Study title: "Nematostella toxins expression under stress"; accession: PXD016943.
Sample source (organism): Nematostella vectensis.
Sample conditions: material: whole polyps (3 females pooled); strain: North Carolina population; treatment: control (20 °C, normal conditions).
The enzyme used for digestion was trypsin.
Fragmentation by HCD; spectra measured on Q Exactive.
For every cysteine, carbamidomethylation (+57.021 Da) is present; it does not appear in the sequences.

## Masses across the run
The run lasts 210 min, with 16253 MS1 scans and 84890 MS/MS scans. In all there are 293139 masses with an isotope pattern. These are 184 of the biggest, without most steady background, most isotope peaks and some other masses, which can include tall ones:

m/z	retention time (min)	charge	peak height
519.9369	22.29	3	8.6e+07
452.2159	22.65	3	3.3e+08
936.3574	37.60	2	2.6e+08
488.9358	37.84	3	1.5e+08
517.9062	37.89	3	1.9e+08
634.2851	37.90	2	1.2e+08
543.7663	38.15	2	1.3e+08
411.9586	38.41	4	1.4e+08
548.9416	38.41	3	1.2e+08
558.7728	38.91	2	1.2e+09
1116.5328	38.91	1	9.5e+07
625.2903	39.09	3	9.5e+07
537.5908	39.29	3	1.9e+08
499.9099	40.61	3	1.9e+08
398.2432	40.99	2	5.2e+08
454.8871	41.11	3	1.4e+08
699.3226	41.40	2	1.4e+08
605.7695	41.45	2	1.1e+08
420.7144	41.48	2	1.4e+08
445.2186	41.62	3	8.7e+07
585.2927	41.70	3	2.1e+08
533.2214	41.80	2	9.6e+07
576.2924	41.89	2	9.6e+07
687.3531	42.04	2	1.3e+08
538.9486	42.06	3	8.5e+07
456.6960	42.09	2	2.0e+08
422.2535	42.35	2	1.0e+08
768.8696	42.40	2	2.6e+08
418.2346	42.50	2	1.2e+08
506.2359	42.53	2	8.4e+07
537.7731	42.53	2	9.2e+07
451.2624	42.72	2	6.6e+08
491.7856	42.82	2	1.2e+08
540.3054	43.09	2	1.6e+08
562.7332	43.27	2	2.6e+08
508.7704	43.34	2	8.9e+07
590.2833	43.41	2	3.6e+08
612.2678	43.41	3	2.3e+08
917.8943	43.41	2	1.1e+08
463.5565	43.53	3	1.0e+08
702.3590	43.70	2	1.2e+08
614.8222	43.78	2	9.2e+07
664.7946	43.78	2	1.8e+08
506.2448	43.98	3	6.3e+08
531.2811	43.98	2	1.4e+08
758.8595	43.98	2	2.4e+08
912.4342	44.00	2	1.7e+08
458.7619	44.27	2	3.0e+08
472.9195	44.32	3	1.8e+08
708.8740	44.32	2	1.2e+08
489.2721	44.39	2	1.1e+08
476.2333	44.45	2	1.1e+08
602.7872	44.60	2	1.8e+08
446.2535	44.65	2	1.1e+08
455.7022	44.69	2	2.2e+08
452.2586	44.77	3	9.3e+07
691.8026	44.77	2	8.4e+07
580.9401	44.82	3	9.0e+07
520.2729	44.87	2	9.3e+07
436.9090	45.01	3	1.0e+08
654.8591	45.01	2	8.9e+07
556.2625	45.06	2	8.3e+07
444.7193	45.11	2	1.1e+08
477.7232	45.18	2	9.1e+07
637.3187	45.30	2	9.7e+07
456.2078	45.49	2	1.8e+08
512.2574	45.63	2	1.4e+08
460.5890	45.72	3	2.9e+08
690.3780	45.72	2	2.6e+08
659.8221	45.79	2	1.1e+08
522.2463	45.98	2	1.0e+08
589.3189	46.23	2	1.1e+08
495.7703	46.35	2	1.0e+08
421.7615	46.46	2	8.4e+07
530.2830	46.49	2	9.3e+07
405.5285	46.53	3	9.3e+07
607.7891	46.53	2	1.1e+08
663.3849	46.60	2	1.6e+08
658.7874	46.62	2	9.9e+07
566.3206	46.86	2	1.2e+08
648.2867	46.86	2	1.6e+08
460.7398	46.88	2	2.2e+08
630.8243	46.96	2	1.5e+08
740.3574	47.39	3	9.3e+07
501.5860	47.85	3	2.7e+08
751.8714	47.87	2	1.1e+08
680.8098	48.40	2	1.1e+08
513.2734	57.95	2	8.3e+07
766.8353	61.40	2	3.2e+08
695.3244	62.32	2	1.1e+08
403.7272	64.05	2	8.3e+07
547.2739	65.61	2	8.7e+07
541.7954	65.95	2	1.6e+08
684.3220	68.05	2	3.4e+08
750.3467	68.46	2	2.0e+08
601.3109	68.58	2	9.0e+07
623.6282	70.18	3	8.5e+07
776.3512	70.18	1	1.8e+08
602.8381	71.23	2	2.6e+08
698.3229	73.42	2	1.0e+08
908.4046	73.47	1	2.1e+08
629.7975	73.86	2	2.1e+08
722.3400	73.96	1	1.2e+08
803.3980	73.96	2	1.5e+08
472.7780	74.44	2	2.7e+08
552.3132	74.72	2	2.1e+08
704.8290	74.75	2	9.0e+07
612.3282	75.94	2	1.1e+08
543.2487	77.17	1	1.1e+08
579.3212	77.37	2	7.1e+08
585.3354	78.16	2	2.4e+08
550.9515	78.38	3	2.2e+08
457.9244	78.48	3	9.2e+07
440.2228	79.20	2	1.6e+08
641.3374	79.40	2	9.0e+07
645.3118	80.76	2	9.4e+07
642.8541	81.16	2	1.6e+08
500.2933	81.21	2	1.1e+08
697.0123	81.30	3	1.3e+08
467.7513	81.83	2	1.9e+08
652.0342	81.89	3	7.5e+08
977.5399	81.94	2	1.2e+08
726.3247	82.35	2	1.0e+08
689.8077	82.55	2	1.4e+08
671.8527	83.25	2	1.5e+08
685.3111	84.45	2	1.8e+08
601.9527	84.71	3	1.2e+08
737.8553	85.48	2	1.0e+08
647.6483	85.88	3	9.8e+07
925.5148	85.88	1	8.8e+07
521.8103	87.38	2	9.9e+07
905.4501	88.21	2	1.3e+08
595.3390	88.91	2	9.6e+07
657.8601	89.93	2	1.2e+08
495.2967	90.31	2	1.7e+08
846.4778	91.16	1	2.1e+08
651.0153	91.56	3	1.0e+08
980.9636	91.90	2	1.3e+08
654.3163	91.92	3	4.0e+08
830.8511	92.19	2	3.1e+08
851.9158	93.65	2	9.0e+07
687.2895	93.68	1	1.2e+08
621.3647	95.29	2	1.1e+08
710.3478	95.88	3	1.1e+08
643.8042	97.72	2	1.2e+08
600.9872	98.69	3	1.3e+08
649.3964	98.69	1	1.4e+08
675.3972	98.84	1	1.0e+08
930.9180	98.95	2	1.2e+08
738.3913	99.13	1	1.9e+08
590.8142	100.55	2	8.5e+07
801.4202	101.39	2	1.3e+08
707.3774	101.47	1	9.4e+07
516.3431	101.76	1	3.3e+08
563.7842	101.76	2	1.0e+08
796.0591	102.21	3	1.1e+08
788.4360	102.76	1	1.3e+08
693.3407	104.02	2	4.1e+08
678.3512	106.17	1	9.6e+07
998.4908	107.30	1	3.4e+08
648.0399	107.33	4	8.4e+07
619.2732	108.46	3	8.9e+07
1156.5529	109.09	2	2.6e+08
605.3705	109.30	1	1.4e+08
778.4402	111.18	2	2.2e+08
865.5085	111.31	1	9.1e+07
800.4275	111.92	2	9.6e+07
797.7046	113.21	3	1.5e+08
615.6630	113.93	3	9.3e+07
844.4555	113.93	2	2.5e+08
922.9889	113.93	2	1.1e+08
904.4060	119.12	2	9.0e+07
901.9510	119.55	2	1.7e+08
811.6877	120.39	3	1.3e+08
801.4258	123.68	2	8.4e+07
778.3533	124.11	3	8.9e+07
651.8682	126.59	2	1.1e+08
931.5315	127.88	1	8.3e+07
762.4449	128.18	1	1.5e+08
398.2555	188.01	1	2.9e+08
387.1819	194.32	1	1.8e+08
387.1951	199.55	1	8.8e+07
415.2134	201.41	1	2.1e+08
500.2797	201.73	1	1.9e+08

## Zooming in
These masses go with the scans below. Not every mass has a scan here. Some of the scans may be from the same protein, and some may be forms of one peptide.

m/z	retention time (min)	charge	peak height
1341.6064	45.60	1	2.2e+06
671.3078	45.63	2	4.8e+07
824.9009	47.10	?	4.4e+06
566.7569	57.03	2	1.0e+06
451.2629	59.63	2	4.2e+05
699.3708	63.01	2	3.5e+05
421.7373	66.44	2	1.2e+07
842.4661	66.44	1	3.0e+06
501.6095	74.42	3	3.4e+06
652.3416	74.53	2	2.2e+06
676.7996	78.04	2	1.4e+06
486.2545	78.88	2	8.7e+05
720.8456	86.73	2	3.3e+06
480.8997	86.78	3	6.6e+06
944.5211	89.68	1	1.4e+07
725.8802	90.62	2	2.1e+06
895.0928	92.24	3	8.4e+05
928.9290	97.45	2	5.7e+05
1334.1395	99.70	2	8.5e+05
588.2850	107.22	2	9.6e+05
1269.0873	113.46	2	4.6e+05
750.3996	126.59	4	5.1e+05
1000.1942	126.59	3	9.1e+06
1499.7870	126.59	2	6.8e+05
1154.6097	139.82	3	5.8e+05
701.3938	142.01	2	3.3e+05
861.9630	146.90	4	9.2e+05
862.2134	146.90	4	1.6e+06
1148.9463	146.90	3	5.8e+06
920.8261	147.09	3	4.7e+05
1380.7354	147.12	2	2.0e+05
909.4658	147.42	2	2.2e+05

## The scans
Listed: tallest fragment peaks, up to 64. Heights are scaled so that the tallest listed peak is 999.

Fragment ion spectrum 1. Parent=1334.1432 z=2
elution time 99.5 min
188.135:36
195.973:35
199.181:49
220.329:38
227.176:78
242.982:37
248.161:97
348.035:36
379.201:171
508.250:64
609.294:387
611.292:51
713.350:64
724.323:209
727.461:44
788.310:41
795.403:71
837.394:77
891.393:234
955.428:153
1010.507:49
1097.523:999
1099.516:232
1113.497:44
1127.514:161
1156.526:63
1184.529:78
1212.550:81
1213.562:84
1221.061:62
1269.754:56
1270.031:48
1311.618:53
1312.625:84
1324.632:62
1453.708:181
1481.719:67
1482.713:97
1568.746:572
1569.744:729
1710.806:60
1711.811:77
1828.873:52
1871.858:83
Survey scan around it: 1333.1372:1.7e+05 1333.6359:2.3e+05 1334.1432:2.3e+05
Annotation:
248.16 y(2)+
379.20 y(3)+
508.25 y(4)+
609.29 y(5)+
724.32 y(6)+
837.39 y(7)+
1097.52 y(9)+
1212.55 y(10)+
1311.62 y(11)+
1481.72 y(13)+
1710.81 y(16)+
227.18 b(2)+
795.40 b(8)+
955.43 b(9)+
1113.50 b(11)+
1184.53 b(12)+
1453.71 b(15)+
1568.75 b(16)+
1828.87 b(18)+
199.18 a(2)+
1324.63 precursor-NH3++
1213.56 y(10)+ isotope
1312.63 y(11)+ isotope
1482.71 y(13)+ isotope
1569.74 b(16)+ isotope
1711.81 y(16)+ isotope
Matches: {"LIADGSTHCGTAGLVDPYLDTEMTK as its M+2 isotope": "99%"}

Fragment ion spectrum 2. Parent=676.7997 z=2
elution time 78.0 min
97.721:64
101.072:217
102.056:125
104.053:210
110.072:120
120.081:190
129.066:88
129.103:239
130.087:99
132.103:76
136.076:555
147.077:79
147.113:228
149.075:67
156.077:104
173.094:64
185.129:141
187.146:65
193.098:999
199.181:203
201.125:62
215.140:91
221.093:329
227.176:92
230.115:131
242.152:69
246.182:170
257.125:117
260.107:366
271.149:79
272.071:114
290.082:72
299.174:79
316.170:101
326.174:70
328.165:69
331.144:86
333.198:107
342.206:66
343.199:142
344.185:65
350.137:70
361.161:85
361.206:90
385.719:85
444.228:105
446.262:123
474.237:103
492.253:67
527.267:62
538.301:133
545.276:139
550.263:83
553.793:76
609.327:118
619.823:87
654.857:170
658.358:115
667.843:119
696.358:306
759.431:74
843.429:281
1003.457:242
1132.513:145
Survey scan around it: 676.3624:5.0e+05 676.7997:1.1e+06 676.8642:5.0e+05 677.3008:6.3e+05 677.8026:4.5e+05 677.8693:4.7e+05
Annotation:
147.11 y(1)+
246.18 y(2)+
446.26 y(4)+
609.33 y(5)+
696.36 y(6)+
843.43 y(7)+
1003.46 y(8)+
221.09 b(2)+
350.14 b(3)+
129.10 y(1)-H2O+
130.09 y(1)-NH3+
193.10 a(2)+
272.07 int(EC-H2O)
290.08 int(EC)
102.06 Imm-E
120.08 Imm-F
136.08 Imm-Y
Matches: {"GYECFSYAEVK": "99%"}

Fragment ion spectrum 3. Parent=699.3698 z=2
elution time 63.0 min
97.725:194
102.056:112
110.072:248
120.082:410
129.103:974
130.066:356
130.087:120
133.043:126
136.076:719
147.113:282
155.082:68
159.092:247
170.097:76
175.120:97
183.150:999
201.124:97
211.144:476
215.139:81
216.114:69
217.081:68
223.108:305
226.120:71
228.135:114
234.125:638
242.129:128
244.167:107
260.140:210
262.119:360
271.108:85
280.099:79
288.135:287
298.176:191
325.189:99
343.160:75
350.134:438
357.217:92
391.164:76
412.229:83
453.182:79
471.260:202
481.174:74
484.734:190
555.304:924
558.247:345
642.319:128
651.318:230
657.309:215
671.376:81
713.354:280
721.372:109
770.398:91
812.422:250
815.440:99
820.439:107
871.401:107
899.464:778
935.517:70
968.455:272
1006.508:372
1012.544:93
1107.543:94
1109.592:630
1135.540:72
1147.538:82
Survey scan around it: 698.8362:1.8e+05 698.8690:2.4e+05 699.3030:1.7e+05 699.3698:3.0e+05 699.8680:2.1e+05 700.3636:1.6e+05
Annotation:
147.11 y(1)+
412.23 y(4)+
642.32 y(6)+
713.35 y(7)+
812.42 y(8)+
899.46 y(9)+
1012.54 y(10)+
1109.59 y(11)+
555.30 y(11)++
288.14 b(2)+
129.10 y(1)-H2O+
130.09 y(1)-NH3+
201.12 y(2)-NH3+
260.14 a(2)+
298.18 int(PIS)
102.06 Imm-E
110.07 Imm-H
159.09 Imm-W
Matches: {"WTPISVATEHGAK as its M+1 isotope": "99%"}

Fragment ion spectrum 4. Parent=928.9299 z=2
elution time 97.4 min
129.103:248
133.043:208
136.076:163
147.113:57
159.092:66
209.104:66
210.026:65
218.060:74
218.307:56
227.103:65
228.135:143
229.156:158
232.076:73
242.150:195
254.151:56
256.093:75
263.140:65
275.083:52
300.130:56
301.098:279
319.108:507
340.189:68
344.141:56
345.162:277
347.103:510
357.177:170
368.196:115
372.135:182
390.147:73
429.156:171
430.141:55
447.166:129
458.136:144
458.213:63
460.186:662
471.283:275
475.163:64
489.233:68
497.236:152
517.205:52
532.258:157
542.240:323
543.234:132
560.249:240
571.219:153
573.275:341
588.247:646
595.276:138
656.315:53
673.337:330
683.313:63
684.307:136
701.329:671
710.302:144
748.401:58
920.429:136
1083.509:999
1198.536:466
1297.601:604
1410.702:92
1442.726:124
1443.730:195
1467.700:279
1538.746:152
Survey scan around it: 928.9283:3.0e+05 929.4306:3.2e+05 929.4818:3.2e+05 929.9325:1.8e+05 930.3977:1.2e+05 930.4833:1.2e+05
Annotation:
147.11 y(1)+
595.28 y(5)+
710.30 y(6)+
1083.51 y(9)+
1198.54 y(10)+
1297.60 y(11)+
1410.70 y(12)+
1467.70 y(13)+
1538.75 y(14)+
218.06 b(2)+
319.11 b(3)+
390.15 b(4)+
447.17 b(5)+
560.25 b(6)+
129.10 y(1)-H2O+
301.10 b(3)-H2O+
372.14 b(4)-H2O+
429.16 b(5)-H2O+
542.24 b(6)-H2O+
133.04 a(1)+
532.26 a(6)+
920.43 precursor-NH3++
242.15 int(AGI)
489.23 int(DPYL)
136.08 Imm-Y
Matches: {"CGTAGIVDPYLDSEMTK": "99%"}

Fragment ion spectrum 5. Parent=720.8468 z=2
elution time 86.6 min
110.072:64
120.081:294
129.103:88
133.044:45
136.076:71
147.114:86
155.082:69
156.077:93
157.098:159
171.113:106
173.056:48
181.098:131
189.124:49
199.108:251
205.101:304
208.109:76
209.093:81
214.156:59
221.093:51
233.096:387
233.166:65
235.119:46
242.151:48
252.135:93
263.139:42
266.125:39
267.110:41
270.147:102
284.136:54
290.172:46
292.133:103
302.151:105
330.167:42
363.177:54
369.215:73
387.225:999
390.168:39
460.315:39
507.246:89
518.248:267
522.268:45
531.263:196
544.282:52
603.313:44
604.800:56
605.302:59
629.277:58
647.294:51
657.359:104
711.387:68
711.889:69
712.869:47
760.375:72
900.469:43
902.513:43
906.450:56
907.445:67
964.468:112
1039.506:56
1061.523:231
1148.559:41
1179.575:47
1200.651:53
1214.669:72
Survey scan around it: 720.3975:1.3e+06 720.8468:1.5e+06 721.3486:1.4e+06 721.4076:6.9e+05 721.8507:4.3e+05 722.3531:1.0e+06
Annotation:
156.08 y(1)+
284.14 y(2)+
518.25 y(4)+
647.29 y(5)+
760.38 y(6)+
907.45 y(7)+
964.47 y(8)+
1061.52 y(9)+
531.26 y(9)++
604.80 y(10)++
233.10 b(2)+
266.13 y(2)-H2O+
267.11 y(2)-NH3+
629.28 y(5)-H2O+
205.10 a(2)+
302.15 int(FPG)
363.18 int(PHQ)
544.28 int(PGFIE)
110.07 Imm-H
120.08 Imm-F
605.30 y(10)++ isotope
Matches: {"TMFPGFIEPHQH": "99%"}

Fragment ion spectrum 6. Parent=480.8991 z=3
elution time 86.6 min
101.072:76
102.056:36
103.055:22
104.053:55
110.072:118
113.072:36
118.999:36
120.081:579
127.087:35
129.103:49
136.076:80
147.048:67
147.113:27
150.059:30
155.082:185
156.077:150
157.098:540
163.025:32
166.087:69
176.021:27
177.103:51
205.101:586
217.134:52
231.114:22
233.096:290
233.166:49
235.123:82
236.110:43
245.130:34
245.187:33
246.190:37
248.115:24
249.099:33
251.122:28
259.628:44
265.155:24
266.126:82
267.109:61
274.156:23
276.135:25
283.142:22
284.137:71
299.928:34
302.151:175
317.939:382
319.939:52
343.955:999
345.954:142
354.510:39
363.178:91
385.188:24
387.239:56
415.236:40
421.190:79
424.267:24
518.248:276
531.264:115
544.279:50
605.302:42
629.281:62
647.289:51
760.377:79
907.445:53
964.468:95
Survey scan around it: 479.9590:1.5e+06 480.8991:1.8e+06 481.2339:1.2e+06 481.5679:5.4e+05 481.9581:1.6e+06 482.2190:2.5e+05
The same neutral mass as scan 5, at another charge and at about the same time. Shared peaks include that scan's y(1)+, y(2)+, y(4)+, y(5)+, y(6)+, y(7)+, y(8)+ and y(9)++.
Annotation:
156.08 y(1)+
284.14 y(2)+
518.25 y(4)+
259.63 y(4)++
647.29 y(5)+
760.38 y(6)+
907.45 y(7)+
964.47 y(8)+
531.26 y(9)++
354.51 y(9)+++
233.10 b(2)+
266.13 y(2)-H2O+
267.11 y(2)-NH3+
629.28 y(5)-H2O+
205.10 a(2)+
302.15 int(FPG)
363.18 int(PHQ)
415.24 int(PGFI)
544.28 int(PGFIE)
101.07 Imm-Q
102.06 Imm-E
104.05 Imm-M
110.07 Imm-H
120.08 Imm-F
Matches: {"TMFPGFIEPHQH": "99%"}

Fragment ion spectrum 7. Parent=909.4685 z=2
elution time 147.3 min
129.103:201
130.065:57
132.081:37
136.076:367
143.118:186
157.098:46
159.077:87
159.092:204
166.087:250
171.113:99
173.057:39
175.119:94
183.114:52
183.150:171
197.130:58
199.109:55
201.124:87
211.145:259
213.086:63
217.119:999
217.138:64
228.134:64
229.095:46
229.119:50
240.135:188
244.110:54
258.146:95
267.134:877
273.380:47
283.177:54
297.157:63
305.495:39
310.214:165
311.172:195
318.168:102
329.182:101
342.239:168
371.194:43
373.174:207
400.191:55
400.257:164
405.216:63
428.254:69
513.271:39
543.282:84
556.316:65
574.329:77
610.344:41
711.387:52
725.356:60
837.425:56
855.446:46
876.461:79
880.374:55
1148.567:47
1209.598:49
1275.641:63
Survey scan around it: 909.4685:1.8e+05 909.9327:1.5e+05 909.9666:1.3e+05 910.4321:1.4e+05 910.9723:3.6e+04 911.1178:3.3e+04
Annotation:
166.09 y(1)+
267.13 y(2)+
876.46 y(8)+
1275.64 y(12)+
171.11 b(2)+
258.15 b(3)+
329.18 b(4)+
428.25 b(5)+
543.28 b(6)+
405.22 y(4)-H2O+
240.14 b(3)-H2O+
311.17 b(4)-H2O+
143.12 a(2)+
400.26 a(5)+
373.17 int(SAVD)
159.09 Imm-W
Matches: {"GISAVDPSQSPLGWGVTF": "99%"}

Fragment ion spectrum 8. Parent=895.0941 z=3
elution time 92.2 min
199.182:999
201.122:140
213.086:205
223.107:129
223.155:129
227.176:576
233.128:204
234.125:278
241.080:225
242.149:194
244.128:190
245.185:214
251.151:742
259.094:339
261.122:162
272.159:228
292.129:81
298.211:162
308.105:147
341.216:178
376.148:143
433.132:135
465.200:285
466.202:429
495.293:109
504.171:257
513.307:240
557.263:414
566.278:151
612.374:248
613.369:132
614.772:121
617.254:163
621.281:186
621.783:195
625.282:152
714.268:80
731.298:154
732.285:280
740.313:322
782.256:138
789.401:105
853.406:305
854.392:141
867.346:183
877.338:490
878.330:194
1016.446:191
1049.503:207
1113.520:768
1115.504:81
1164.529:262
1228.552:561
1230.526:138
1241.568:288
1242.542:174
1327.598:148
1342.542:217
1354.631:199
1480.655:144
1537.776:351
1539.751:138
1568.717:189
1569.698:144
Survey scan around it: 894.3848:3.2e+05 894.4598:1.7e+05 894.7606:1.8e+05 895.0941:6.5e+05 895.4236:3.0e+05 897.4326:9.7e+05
Annotation:
625.28 y(5)+
740.31 y(6)+
853.41 y(7)+
1016.45 y(8)+
1228.55 y(10)+
614.77 y(10)++
1327.60 y(11)+
227.18 b(2)+
298.21 b(3)+
1113.52 b(11)+
557.26 b(11)++
1241.57 b(13)+
621.28 b(13)++
1354.63 b(14)+
1568.72 b(16)+
789.40 y(7)-CH4SO+
199.18 a(2)+
242.15 int(AGL)
341.22 int(AGLV)
376.15 int(DPY)
621.78 b(13)++ isotope
Matches: {"LIADGSTHCGTAGLVDPYLDTEM[Oxidation]TK as its M+2 isotope": "90%"}

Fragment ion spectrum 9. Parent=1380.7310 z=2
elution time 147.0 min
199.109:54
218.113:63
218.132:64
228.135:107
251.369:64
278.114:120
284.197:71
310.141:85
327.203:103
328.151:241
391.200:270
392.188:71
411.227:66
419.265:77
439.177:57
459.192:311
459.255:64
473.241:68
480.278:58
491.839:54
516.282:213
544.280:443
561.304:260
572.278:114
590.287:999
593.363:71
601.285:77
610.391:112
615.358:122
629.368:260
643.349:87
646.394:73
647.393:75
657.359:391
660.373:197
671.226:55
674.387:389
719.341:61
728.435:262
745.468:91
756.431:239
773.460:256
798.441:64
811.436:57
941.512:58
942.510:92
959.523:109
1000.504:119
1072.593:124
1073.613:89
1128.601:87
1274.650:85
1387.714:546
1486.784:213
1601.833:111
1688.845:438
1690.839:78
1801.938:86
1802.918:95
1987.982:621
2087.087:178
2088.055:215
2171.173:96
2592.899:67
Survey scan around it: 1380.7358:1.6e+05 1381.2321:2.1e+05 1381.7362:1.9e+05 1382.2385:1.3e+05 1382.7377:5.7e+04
Annotation:
392.19 y(3)+
590.29 y(5)+
719.34 y(6)+
1000.50 y(9)+
1128.60 y(10)+
1387.71 y(13)+
1486.78 y(14)+
1601.83 y(15)+
1688.85 y(16)+
1801.94 y(17)+
1987.98 y(19)+
2087.09 y(20)+
284.20 b(3)+
561.30 b(5)+
674.39 b(6)+
773.46 b(7)+
959.52 b(9)+
1072.59 b(10)+
1274.65 b(12)+
2171.17 b(21)+
572.28 y(5)-H2O+
544.28 b(5)-NH3+
657.36 b(6)-NH3+
756.43 b(7)-NH3+
941.51 b(9)-H2O+
942.51 b(9)-NH3+
646.39 a(6)+
745.47 a(7)+
199.11 int(PT)
228.14 int(NL)
278.11 int(YN)
310.14 int(EPT-H2O)
327.20 int(NLV)
328.15 int(EPT)
391.20 int(LYN)
411.23 int(PIAE)
459.19 int(PTEM)
Matches: {"LGLYNLVGEISDVGTTKPIAEPTEML": "99%"}

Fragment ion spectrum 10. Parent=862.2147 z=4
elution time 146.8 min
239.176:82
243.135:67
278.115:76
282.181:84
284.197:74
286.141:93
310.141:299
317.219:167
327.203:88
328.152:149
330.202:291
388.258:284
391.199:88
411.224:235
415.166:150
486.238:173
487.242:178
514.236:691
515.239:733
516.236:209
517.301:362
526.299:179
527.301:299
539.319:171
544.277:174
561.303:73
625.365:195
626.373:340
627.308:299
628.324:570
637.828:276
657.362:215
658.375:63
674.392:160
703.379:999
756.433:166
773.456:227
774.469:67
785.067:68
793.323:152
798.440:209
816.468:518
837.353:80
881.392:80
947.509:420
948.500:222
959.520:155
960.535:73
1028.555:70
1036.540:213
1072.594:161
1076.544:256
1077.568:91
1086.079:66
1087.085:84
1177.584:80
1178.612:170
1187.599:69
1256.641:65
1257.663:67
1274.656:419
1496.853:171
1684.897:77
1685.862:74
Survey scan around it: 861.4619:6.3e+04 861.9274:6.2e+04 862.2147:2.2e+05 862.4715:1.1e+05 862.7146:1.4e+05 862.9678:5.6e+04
Annotation:
317.22 y(3)+
388.26 y(4)+
517.30 y(5)+
703.38 y(6)+
816.47 y(7)+
947.51 y(8)+
1076.54 y(9)+
1177.58 y(10)+
637.83 y(11)++
1036.54 y(19)++
284.20 b(3)+
561.30 b(5)+
674.39 b(6)+
773.46 b(7)+
959.52 b(9)+
1072.59 b(10)+
1274.66 b(12)+
1086.08 b(21)++
798.44 y(7)-H2O+
948.50 y(17)-H2O++
1178.61 y(22)-NH3++
544.28 b(5)-NH3+
657.36 b(6)-NH3+
756.43 b(7)-NH3+
1256.64 b(12)-H2O+
1077.57 b(21)-NH3++
243.14 int(EI)
278.12 int(YN)
282.18 int(PIA)
286.14 int(VGE)
310.14 int(EPT-H2O)
327.20 int(NLV)
328.15 int(EPT)
391.20 int(LYN)
411.22 int(PIAE)
Matches: {"LGLYNLVGEISDVGTTKPIAEPTEMLWEAGIK as its M+1 isotope": "99%"}

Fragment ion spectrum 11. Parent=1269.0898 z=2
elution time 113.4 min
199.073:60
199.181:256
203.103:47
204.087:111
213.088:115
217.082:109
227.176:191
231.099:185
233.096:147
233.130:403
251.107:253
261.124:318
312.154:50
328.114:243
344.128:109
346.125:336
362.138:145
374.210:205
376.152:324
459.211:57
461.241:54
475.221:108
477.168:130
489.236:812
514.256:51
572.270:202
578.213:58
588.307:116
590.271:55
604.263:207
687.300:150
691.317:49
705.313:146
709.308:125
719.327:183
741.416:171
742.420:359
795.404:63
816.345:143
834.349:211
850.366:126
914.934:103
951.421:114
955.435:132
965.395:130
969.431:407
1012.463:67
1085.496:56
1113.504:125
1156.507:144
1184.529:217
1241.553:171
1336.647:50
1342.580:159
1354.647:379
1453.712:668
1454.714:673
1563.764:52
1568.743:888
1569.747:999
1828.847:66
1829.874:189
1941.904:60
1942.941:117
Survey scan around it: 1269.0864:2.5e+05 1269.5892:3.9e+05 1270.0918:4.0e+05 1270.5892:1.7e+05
Annotation:
251.11 y(2)+
709.31 y(6)+
969.43 y(8)+
227.18 b(2)+
795.40 b(8)+
955.44 b(9)+
1012.46 b(10)+
1113.50 b(11)+
1184.53 b(12)+
1241.55 b(13)+
1354.65 b(14)+
1453.71 b(15)+
1568.74 b(16)+
1828.85 b(18)+
914.93 b(18)++
233.10 y(2)-H2O+
362.14 y(3)-H2O+
578.21 y(5)-H2O+
951.42 y(8)-H2O+
1336.65 b(14)-H2O+
199.18 a(2)+
312.15 int(VDP)
328.11 int(DTE-H2O)
346.13 int(DTE)
374.21 int(PYL)
376.15 int(DPY)
459.21 int(LDTE)
475.22 int(VDPY)
477.17 int(DTEM)
489.24 int(DPYL)
719.33 int(PYLDTE)
1454.71 b(15)+ isotope
1569.75 b(16)+ isotope
Matches: {"LIADGSTHCGTAGLVDPYLDTEMT": "99%"}

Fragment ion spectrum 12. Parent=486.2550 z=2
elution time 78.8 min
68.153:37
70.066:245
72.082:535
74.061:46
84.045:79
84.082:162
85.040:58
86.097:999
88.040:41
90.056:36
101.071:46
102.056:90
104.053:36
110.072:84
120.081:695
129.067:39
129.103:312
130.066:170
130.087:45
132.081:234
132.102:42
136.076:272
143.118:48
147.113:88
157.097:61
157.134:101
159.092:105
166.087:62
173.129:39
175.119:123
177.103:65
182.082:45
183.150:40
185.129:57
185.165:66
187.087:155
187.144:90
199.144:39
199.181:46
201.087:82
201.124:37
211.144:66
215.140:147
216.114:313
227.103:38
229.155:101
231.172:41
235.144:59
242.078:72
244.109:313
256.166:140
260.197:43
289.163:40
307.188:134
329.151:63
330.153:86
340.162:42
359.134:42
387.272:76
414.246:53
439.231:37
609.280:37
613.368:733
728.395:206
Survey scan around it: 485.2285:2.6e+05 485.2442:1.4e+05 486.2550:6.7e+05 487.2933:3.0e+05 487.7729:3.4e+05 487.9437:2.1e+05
Annotation:
175.12 y(1)+
387.27 y(3)+
613.37 y(5)+
307.19 y(5)++
728.40 y(6)+
244.11 b(2)+
359.13 b(3)+
216.11 a(2)+
227.10 int(PE)
70.07 Imm-P
72.08 Imm-V
84.05 Imm-E-H2O
86.10 Imm-L/I
88.04 Imm-D
102.06 Imm-E
159.09 Imm-W
Matches: {"GWDPELVR": "85%"}

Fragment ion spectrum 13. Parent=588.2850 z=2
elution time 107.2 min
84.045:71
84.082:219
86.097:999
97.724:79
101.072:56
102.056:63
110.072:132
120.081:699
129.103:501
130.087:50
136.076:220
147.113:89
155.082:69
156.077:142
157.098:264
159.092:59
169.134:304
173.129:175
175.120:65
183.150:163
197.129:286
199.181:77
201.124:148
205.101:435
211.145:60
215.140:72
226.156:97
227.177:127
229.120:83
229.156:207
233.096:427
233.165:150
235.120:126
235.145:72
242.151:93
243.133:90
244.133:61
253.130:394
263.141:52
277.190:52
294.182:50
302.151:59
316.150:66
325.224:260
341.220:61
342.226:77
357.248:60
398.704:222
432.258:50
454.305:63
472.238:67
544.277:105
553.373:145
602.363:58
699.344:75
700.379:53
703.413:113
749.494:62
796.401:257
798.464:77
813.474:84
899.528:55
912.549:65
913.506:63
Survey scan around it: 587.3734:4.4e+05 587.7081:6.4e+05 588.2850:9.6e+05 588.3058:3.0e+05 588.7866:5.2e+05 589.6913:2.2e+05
Against scan 6, the neutral mass is about 265.12 Da lighter. Shared peaks include scan 6's b(2)+ and y(1)+. Moved by the same mass, divided by the ion's charge: scan 6's y(4)+ to 253.13 (y(2)+ here), y(8)+ to 699.34 (y(6)+ here), y(9)++ to 398.70 (y(7)++ here).
Annotation:
156.08 y(1)+
253.13 y(2)+
699.34 y(6)+
796.40 y(7)+
398.70 y(7)++
472.24 y(8)++
233.10 b(2)+
235.12 y(2)-H2O+
205.10 a(2)+
302.15 int(FPG)
544.28 int(PGFIE)
84.05 Imm-E-H2O
86.10 Imm-L/I
102.06 Imm-E
110.07 Imm-H
120.08 Imm-F
Matches: {"TMFPGFIEPH": "99%"}

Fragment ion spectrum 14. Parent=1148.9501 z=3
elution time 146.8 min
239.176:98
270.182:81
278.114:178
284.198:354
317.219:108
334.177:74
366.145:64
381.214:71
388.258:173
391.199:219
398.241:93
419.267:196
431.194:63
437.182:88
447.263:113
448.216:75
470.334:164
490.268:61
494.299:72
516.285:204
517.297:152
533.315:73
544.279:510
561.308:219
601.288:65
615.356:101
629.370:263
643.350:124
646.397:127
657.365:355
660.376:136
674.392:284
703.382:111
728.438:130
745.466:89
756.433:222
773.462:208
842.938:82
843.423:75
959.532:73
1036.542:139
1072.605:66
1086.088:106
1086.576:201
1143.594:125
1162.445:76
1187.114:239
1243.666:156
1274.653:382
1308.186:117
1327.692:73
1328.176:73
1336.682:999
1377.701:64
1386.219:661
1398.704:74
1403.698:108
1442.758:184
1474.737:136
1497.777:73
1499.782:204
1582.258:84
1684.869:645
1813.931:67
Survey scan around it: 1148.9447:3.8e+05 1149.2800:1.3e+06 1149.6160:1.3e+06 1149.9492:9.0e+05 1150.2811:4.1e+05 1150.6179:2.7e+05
Against scan 9, the neutral mass is about 684.38 Da heavier. Shared peaks include scan 9's b(3)+, b(5)+, b(6)+, b(7)+, b(9)+, b(10)+ and b(12)+. Moved by the same mass: that scan's y(6)+ to 1403.70 (y(12)+ here), y(9)+ to 1684.87 (y(15)+ here).
Annotation:
317.22 y(3)+
388.26 y(4)+
517.30 y(5)+
703.38 y(6)+
1403.70 y(12)+
1474.74 y(13)+
1684.87 y(15)+
842.94 y(15)++
1036.54 y(19)++
1143.59 y(21)++
1187.11 y(22)++
1243.67 y(23)++
1308.19 y(24)++
1336.68 y(25)++
1386.22 y(26)++
1442.76 y(27)++
1499.78 y(28)++
284.20 b(3)+
447.26 b(4)+
561.31 b(5)+
674.39 b(6)+
773.46 b(7)+
959.53 b(9)+
1072.61 b(10)+
1274.65 b(12)+
1086.09 b(21)++
1327.69 y(25)-H2O++
1328.18 y(25)-NH3++
1377.70 y(26)-NH3++
544.28 b(5)-NH3+
657.37 b(6)-NH3+
756.43 b(7)-NH3+
419.27 a(4)+
646.40 a(6)+
745.47 a(7)+
270.18 int(LVG)
278.11 int(YN)
334.18 int(GLY)
391.20 int(LYN)
490.27 int(YNLV)
Matches: {"LGLYNLVGEISDVGTTKPIAEPTEMLWEAGIK": "99%"}

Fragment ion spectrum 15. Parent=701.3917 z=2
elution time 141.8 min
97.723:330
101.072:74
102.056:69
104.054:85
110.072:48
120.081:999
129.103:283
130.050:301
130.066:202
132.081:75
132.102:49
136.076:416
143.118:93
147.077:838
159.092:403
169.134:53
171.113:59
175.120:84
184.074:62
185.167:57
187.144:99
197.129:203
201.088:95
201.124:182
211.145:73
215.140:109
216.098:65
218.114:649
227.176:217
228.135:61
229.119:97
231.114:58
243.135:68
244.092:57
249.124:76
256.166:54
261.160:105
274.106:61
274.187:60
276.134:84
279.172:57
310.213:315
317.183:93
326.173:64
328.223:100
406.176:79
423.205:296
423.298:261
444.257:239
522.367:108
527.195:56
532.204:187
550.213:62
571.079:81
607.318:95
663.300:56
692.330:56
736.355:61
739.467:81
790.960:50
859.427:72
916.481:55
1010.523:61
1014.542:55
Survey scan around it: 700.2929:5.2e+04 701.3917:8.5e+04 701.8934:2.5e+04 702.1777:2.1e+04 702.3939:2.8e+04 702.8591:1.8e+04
Annotation:
147.08 y(1)+
218.11 y(2)+
317.18 y(3)+
739.47 y(7)+
550.21 b(5)+
663.30 b(6)+
859.43 b(8)+
130.05 y(1)-NH3+
201.09 y(2)-NH3+
532.20 b(5)-H2O+
102.06 a(1)+
249.12 a(2)+
274.11 int(SAD)
310.21 int(IPV)
326.17 int(DIP)
423.30 int(IPVL)
522.37 int(PVLIV)
101.07 Imm-Q
120.08 Imm-F
Matches: {"EFSADIPVLIVAQ": "98%"}

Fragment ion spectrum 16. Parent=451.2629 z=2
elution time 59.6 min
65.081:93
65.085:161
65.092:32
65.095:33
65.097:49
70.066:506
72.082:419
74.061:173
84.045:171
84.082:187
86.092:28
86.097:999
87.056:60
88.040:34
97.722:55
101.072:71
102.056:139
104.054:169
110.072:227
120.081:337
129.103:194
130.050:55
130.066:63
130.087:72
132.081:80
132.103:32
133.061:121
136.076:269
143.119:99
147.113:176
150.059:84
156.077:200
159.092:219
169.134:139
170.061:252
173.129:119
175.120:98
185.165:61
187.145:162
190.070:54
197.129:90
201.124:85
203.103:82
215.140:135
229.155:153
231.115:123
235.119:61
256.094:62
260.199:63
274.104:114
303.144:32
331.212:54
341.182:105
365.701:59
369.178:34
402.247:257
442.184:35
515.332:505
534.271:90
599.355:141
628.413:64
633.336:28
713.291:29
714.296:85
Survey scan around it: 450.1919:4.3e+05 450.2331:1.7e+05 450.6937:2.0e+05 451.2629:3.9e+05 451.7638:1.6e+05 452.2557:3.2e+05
Annotation:
175.12 y(1)+
331.21 y(3)+
402.25 y(4)+
515.33 y(5)+
628.41 y(6)+
274.10 b(3)+
256.09 b(3)-H2O+
369.18 b(4)-H2O+
72.08 Imm-V
74.06 Imm-T
86.10 Imm-L/I
88.04 Imm-D
Matches: {"GDTILAVGR": "99%"}

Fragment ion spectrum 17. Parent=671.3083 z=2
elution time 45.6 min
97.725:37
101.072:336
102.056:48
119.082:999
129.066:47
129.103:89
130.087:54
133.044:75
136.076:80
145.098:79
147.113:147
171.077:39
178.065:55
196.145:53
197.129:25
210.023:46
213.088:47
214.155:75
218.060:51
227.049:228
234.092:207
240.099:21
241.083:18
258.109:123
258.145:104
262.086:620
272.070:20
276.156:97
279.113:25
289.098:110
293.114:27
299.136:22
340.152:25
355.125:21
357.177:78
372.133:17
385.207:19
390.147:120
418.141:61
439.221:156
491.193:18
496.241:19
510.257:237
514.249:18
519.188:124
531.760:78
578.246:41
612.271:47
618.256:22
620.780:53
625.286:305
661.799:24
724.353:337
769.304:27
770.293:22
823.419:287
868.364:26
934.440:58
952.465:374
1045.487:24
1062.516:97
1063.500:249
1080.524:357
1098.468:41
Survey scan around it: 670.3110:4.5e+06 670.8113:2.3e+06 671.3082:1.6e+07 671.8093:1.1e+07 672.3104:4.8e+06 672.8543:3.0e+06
Annotation:
147.11 y(1)+
276.16 y(2)+
439.22 y(3)+
510.26 y(4)+
625.29 y(5)+
724.35 y(6)+
823.42 y(7)+
952.47 y(8)+
1080.52 y(9)+
620.78 y(10)++
262.09 b(2)+
390.15 b(3)+
519.19 b(4)+
618.26 b(5)+
129.10 y(1)-H2O+
130.09 y(1)-NH3+
258.15 y(2)-H2O+
1062.52 y(9)-H2O+
1063.50 y(9)-NH3+
531.76 y(9)-H2O++
612.27 y(10)-NH3++
372.13 b(3)-H2O+
234.09 a(2)+
491.19 a(4)+
240.10 int(QE-H2O)
258.11 int(QE)
289.10 int(CQ)
293.11 int(YE)
357.18 int(QEV)
385.21 int(VVDA)
418.14 int(CQE)
101.07 Imm-Q
102.06 Imm-E
133.04 Imm-C(cam)
136.08 Imm-Y
Matches: {"TCQEVVDAYEK": "99%"}

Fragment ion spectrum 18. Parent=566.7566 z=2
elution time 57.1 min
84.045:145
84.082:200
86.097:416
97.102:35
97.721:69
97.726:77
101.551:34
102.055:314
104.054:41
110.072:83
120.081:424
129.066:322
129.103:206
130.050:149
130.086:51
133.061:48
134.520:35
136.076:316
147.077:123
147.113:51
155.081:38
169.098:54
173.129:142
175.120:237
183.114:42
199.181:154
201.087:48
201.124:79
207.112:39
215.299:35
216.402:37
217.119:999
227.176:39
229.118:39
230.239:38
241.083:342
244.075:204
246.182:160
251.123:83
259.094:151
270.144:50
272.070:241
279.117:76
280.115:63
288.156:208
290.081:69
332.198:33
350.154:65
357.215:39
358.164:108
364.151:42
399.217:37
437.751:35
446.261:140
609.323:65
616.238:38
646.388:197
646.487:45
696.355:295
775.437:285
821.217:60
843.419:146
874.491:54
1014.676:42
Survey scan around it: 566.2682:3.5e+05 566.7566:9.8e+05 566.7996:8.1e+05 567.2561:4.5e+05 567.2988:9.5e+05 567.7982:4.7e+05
Against scan 2, the neutral mass is about 220.09 Da lighter. Recurring here: scan 2's y(1)+, y(2)+, y(4)+, y(5)+, y(6)+ and y(7)+.
Annotation:
147.11 y(1)+
246.18 y(2)+
446.26 y(4)+
609.32 y(5)+
696.36 y(6)+
843.42 y(7)+
290.08 b(2)+
129.10 y(1)-H2O+
130.09 y(1)-NH3+
357.22 y(3)-H2O+
272.07 b(2)-H2O+
102.06 a(1)+
364.15 int(YAE)
84.05 Imm-E-H2O
84.08 Imm-K-NH3
120.08 Imm-F
136.08 Imm-Y
Matches: {"ECFSYAEVK": "99%"}

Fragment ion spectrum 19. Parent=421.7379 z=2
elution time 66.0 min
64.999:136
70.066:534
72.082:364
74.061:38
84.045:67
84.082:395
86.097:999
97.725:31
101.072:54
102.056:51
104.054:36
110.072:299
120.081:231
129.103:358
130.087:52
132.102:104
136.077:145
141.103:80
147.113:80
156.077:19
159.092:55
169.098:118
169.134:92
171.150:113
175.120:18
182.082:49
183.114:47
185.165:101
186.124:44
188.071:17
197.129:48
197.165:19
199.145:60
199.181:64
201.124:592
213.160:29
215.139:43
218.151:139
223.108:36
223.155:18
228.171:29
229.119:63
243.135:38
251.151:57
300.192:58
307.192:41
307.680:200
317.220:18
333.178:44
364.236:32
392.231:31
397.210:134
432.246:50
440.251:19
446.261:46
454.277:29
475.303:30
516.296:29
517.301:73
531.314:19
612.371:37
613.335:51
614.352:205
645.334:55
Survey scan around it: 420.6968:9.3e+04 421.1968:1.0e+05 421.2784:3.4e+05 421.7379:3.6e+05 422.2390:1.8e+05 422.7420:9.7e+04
Annotation:
147.11 y(1)+
218.15 y(2)+
333.18 y(3)+
446.26 y(4)+
517.30 y(5)+
614.35 y(6)+
307.68 y(6)++
229.12 b(2)+
397.21 b(4)+
129.10 y(1)-H2O+
130.09 y(1)-NH3+
201.12 a(2)+
141.10 int(PA-CO)
169.10 int(PA)
70.07 Imm-P
84.08 Imm-K-NH3
86.10 Imm-L/I
Matches: {"DLPALDAK": "99%"}

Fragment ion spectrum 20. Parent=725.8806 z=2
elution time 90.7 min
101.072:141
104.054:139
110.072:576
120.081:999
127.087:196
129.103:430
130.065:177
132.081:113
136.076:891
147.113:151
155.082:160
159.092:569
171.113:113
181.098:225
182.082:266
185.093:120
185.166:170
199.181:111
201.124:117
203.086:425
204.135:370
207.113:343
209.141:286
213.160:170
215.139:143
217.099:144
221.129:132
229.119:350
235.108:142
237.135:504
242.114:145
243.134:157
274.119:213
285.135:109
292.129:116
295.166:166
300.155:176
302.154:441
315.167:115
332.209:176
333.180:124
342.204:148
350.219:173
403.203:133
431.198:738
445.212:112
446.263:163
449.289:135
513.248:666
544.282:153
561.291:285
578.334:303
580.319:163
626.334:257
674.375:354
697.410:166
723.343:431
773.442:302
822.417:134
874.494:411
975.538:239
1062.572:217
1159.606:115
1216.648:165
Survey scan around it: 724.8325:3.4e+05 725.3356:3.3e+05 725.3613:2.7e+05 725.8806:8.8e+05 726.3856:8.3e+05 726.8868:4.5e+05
Annotation:
147.11 y(1)+
204.14 y(2)+
333.18 y(3)+
446.26 y(4)+
561.29 y(5)+
674.38 y(6)+
773.44 y(7)+
874.49 y(8)+
975.54 y(9)+
1062.57 y(10)+
580.32 y(11)++
1216.65 y(12)+
235.11 b(2)+
292.13 b(3)+
129.10 y(1)-H2O+
315.17 y(3)-H2O+
217.10 b(2)-H2O+
274.12 b(3)-H2O+
207.11 a(2)+
242.11 int(SGP)
300.16 int(LEG)
342.20 int(IDL)
120.08 Imm-F
Matches: {"FSGPSTTVIDLEGK": "99%"}

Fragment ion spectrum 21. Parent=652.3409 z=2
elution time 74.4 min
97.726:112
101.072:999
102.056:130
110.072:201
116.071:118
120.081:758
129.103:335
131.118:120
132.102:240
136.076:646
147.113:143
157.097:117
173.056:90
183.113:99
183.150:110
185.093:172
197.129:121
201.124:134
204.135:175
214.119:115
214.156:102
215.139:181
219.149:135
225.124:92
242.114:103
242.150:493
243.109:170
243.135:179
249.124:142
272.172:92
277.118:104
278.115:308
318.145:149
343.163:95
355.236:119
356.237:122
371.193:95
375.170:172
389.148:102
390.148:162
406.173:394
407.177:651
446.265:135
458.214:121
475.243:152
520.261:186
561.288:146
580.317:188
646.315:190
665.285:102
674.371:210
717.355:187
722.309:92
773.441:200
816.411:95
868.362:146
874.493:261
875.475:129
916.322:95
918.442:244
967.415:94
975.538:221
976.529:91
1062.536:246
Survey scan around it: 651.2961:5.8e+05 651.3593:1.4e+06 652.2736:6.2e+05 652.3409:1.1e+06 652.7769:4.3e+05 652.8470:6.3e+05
Compared with scan 20, this peptide measures about 147.08 Da lighter. Recurring here: scan 20's y(2)+, y(4)+, y(5)+, y(6)+, y(7)+, y(8)+, y(9)+ and y(11)++.
Annotation:
147.11 y(1)+
204.14 y(2)+
446.27 y(4)+
561.29 y(5)+
674.37 y(6)+
773.44 y(7)+
874.49 y(8)+
975.54 y(9)+
580.32 y(11)++
242.11 b(3)+
129.10 y(1)-H2O+
214.12 a(3)+
102.06 Imm-E
Matches: {"SGPSTTVIDLEGK": "90%"}

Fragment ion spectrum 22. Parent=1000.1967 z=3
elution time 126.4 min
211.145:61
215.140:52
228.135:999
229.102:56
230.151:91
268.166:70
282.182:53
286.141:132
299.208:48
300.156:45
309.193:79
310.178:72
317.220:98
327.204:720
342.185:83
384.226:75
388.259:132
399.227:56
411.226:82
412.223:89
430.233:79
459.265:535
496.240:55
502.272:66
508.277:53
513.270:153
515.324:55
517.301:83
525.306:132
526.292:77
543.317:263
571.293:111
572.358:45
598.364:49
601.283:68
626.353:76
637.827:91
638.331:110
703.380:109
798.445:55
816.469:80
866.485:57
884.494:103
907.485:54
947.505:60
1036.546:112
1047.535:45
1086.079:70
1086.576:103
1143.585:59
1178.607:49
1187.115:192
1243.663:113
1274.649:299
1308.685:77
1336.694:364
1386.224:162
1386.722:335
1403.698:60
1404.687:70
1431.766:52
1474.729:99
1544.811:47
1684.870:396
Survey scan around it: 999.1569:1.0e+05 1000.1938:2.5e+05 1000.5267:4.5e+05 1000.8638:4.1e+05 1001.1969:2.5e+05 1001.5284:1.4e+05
Against scan 14, the neutral mass is about 446.26 Da lighter. Shared peaks include scan 14's y(13)+, y(15)+, y(19)++, y(21)++, y(22)++, y(23)++, y(25)++ and y(26)++. Shifted by that mass: scan 14's b(6)+ to 228.14 (b(2)+ here), b(7)+ to 327.20 (b(3)+ here), b(9)+ to 513.27 (b(5)+ here), b(10)+ to 626.35 (b(6)+ here).
Annotation:
317.22 y(3)+
388.26 y(4)+
517.30 y(5)+
703.38 y(6)+
816.47 y(7)+
947.51 y(8)+
1274.65 y(11)+
637.83 y(11)++
1403.70 y(12)+
1474.73 y(13)+
1684.87 y(15)+
1036.55 y(19)++
1086.08 y(20)++
1143.59 y(21)++
1187.12 y(22)++
1243.66 y(23)++
1336.69 y(25)++
1386.22 y(26)++
228.14 b(2)+
327.20 b(3)+
384.23 b(4)+
513.27 b(5)+
626.35 b(6)+
798.45 b(16)++
1178.61 y(22)-NH3++
309.19 b(3)-H2O+
310.18 b(3)-NH3+
496.24 b(5)-NH3+
299.21 a(3)+
211.15 int(PI)
230.15 int(TK)
282.18 int(PIA)
286.14 int(VGE)
300.16 int(GEI)
399.23 int(LVGE)
411.23 int(PIAE)
508.28 int(PIAEP)
638.33 y(11)++ isotope
1086.58 y(20)++ isotope
1386.72 y(26)++ isotope
Matches: {"NLVGEISDVGTTKPIAEPTEMLWEAGIK": "99%"}

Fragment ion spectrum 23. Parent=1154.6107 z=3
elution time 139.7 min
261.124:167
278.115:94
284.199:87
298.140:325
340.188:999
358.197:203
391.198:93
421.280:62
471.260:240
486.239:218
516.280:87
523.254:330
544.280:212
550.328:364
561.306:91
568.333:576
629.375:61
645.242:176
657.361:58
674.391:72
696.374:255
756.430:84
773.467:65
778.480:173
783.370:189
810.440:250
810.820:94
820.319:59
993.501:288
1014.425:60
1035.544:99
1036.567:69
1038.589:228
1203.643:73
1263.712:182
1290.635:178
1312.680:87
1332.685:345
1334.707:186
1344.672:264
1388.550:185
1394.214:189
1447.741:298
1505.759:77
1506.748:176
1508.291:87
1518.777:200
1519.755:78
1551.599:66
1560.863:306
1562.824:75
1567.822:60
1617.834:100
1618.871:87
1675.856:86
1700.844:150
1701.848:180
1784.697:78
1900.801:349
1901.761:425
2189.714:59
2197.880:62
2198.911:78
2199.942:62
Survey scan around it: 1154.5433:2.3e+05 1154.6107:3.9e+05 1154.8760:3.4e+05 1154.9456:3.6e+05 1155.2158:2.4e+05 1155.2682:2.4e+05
Annotation:
1290.64 y(11)+
1700.84 y(15)+
1344.67 y(25)++
1394.21 y(26)++
284.20 b(3)+
561.31 b(5)+
674.39 b(6)+
773.47 b(7)+
1035.54 y(19)-H2O++
1312.68 y(25)-CH4SO++
544.28 b(5)-NH3+
657.36 b(6)-NH3+
756.43 b(7)-NH3+
1701.85 y(15)+ isotope
Matches: {"LGLYNLVGEISDVGTTKPIAEPTEM[Oxidation]LWEAGIK as its M+1 isotope": "55%"}

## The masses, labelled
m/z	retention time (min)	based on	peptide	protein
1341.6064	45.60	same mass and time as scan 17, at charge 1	TCQEVVDAYEK	a variant or close relative of Amidohydrolase 3 domain-containing protein (A7RVE0)
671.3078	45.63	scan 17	TCQEVVDAYEK	a variant or close relative of Amidohydrolase 3 domain-containing protein (A7RVE0)
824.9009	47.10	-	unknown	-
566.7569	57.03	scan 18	ECFSYAEVK	Amidohydrolase 3 domain-containing protein (A7RVE0)
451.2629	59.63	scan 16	GDTILAVGR	Amidohydrolase 3 domain-containing protein (A7RVE0)
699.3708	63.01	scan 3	WTPISVATEHGAK as its M+1 isotope	a variant or close relative of Amidohydrolase 3 domain-containing protein (A7RVE0)
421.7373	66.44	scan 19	DLPALDAK	Amidohydrolase 3 domain-containing protein (A7RVE0)
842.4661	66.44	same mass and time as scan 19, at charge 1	DLPALDAK	Amidohydrolase 3 domain-containing protein (A7RVE0)
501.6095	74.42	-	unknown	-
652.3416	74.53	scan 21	SGPSTTVIDLEGK	Amidohydrolase 3 domain-containing protein (A7RVE0)
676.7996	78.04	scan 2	GYECFSYAEVK	Amidohydrolase 3 domain-containing protein (A7RVE0)
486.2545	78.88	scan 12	GWDPELVR	Amidohydrolase 3 domain-containing protein (A7RVE0)
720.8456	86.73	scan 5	TMFPGFIEPHQH	Amidohydrolase 3 domain-containing protein (A7RVE0)
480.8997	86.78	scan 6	TMFPGFIEPHQH	Amidohydrolase 3 domain-containing protein (A7RVE0)
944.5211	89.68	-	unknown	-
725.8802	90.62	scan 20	FSGPSTTVIDLEGK	Amidohydrolase 3 domain-containing protein (A7RVE0)
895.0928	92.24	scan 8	LIADGSTHCGTAGLVDPYLDTEM[Oxidation]TK as its M+2 isotope	a variant or close relative of Amidohydrolase 3 domain-containing protein (A7RVE0)
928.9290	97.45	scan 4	CGTAGIVDPYLDSEMTK	Amidohydrolase 3 domain-containing protein (A7RVE0)
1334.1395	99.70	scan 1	LIADGSTHCGTAGLVDPYLDTEMTK as its M+2 isotope	a variant or close relative of Amidohydrolase 3 domain-containing protein (A7RVE0)
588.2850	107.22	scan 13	TMFPGFIEPH	Amidohydrolase 3 domain-containing protein (A7RVE0)
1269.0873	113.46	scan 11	LIADGSTHCGTAGLVDPYLDTEMT	a variant or close relative of Amidohydrolase 3 domain-containing protein (A7RVE0)
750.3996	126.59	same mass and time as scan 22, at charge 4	NLVGEISDVGTTKPIAEPTEMLWEAGIK	a variant or close relative of Amidohydrolase 3 domain-containing protein (A7RVE0)
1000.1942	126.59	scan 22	NLVGEISDVGTTKPIAEPTEMLWEAGIK	a variant or close relative of Amidohydrolase 3 domain-containing protein (A7RVE0)
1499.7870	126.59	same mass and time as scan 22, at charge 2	NLVGEISDVGTTKPIAEPTEMLWEAGIK	a variant or close relative of Amidohydrolase 3 domain-containing protein (A7RVE0)
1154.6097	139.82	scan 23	LGLYNLVGEISDVGTTKPIAEPTEM[Oxidation]LWEAGIK as its M+1 isotope (uncertain)	a variant or close relative of Amidohydrolase 3 domain-containing protein (A7RVE0), if the peptide is right
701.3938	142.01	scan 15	EFSADIPVLIVAQ	Amidohydrolase 3 domain-containing protein (A7RVE0)
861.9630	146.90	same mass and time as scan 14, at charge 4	LGLYNLVGEISDVGTTKPIAEPTEMLWEAGIK	a variant or close relative of Amidohydrolase 3 domain-containing protein (A7RVE0)
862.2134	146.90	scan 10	LGLYNLVGEISDVGTTKPIAEPTEMLWEAGIK as its M+1 isotope	a variant or close relative of Amidohydrolase 3 domain-containing protein (A7RVE0)
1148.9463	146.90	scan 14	LGLYNLVGEISDVGTTKPIAEPTEMLWEAGIK	a variant or close relative of Amidohydrolase 3 domain-containing protein (A7RVE0)
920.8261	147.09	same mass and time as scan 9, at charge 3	LGLYNLVGEISDVGTTKPIAEPTEML	a variant or close relative of Amidohydrolase 3 domain-containing protein (A7RVE0)
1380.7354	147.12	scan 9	LGLYNLVGEISDVGTTKPIAEPTEML	a variant or close relative of Amidohydrolase 3 domain-containing protein (A7RVE0)
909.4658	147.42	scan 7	GISAVDPSQSPLGWGVTF	Amidohydrolase 3 domain-containing protein (A7RVE0)

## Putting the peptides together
- Scans 1, 2, 3, 4, 5, 6, 7, 8, 9, 10, 11, 12, 13, 14, 15, 16, 17, 18, 19, 20, 21 and 22: 19 peptides of Amidohydrolase 3 domain-containing protein (NEMVEDRAFT_v1g240952, A7RVE0) or of its close relatives. Scan 23 may belong here too.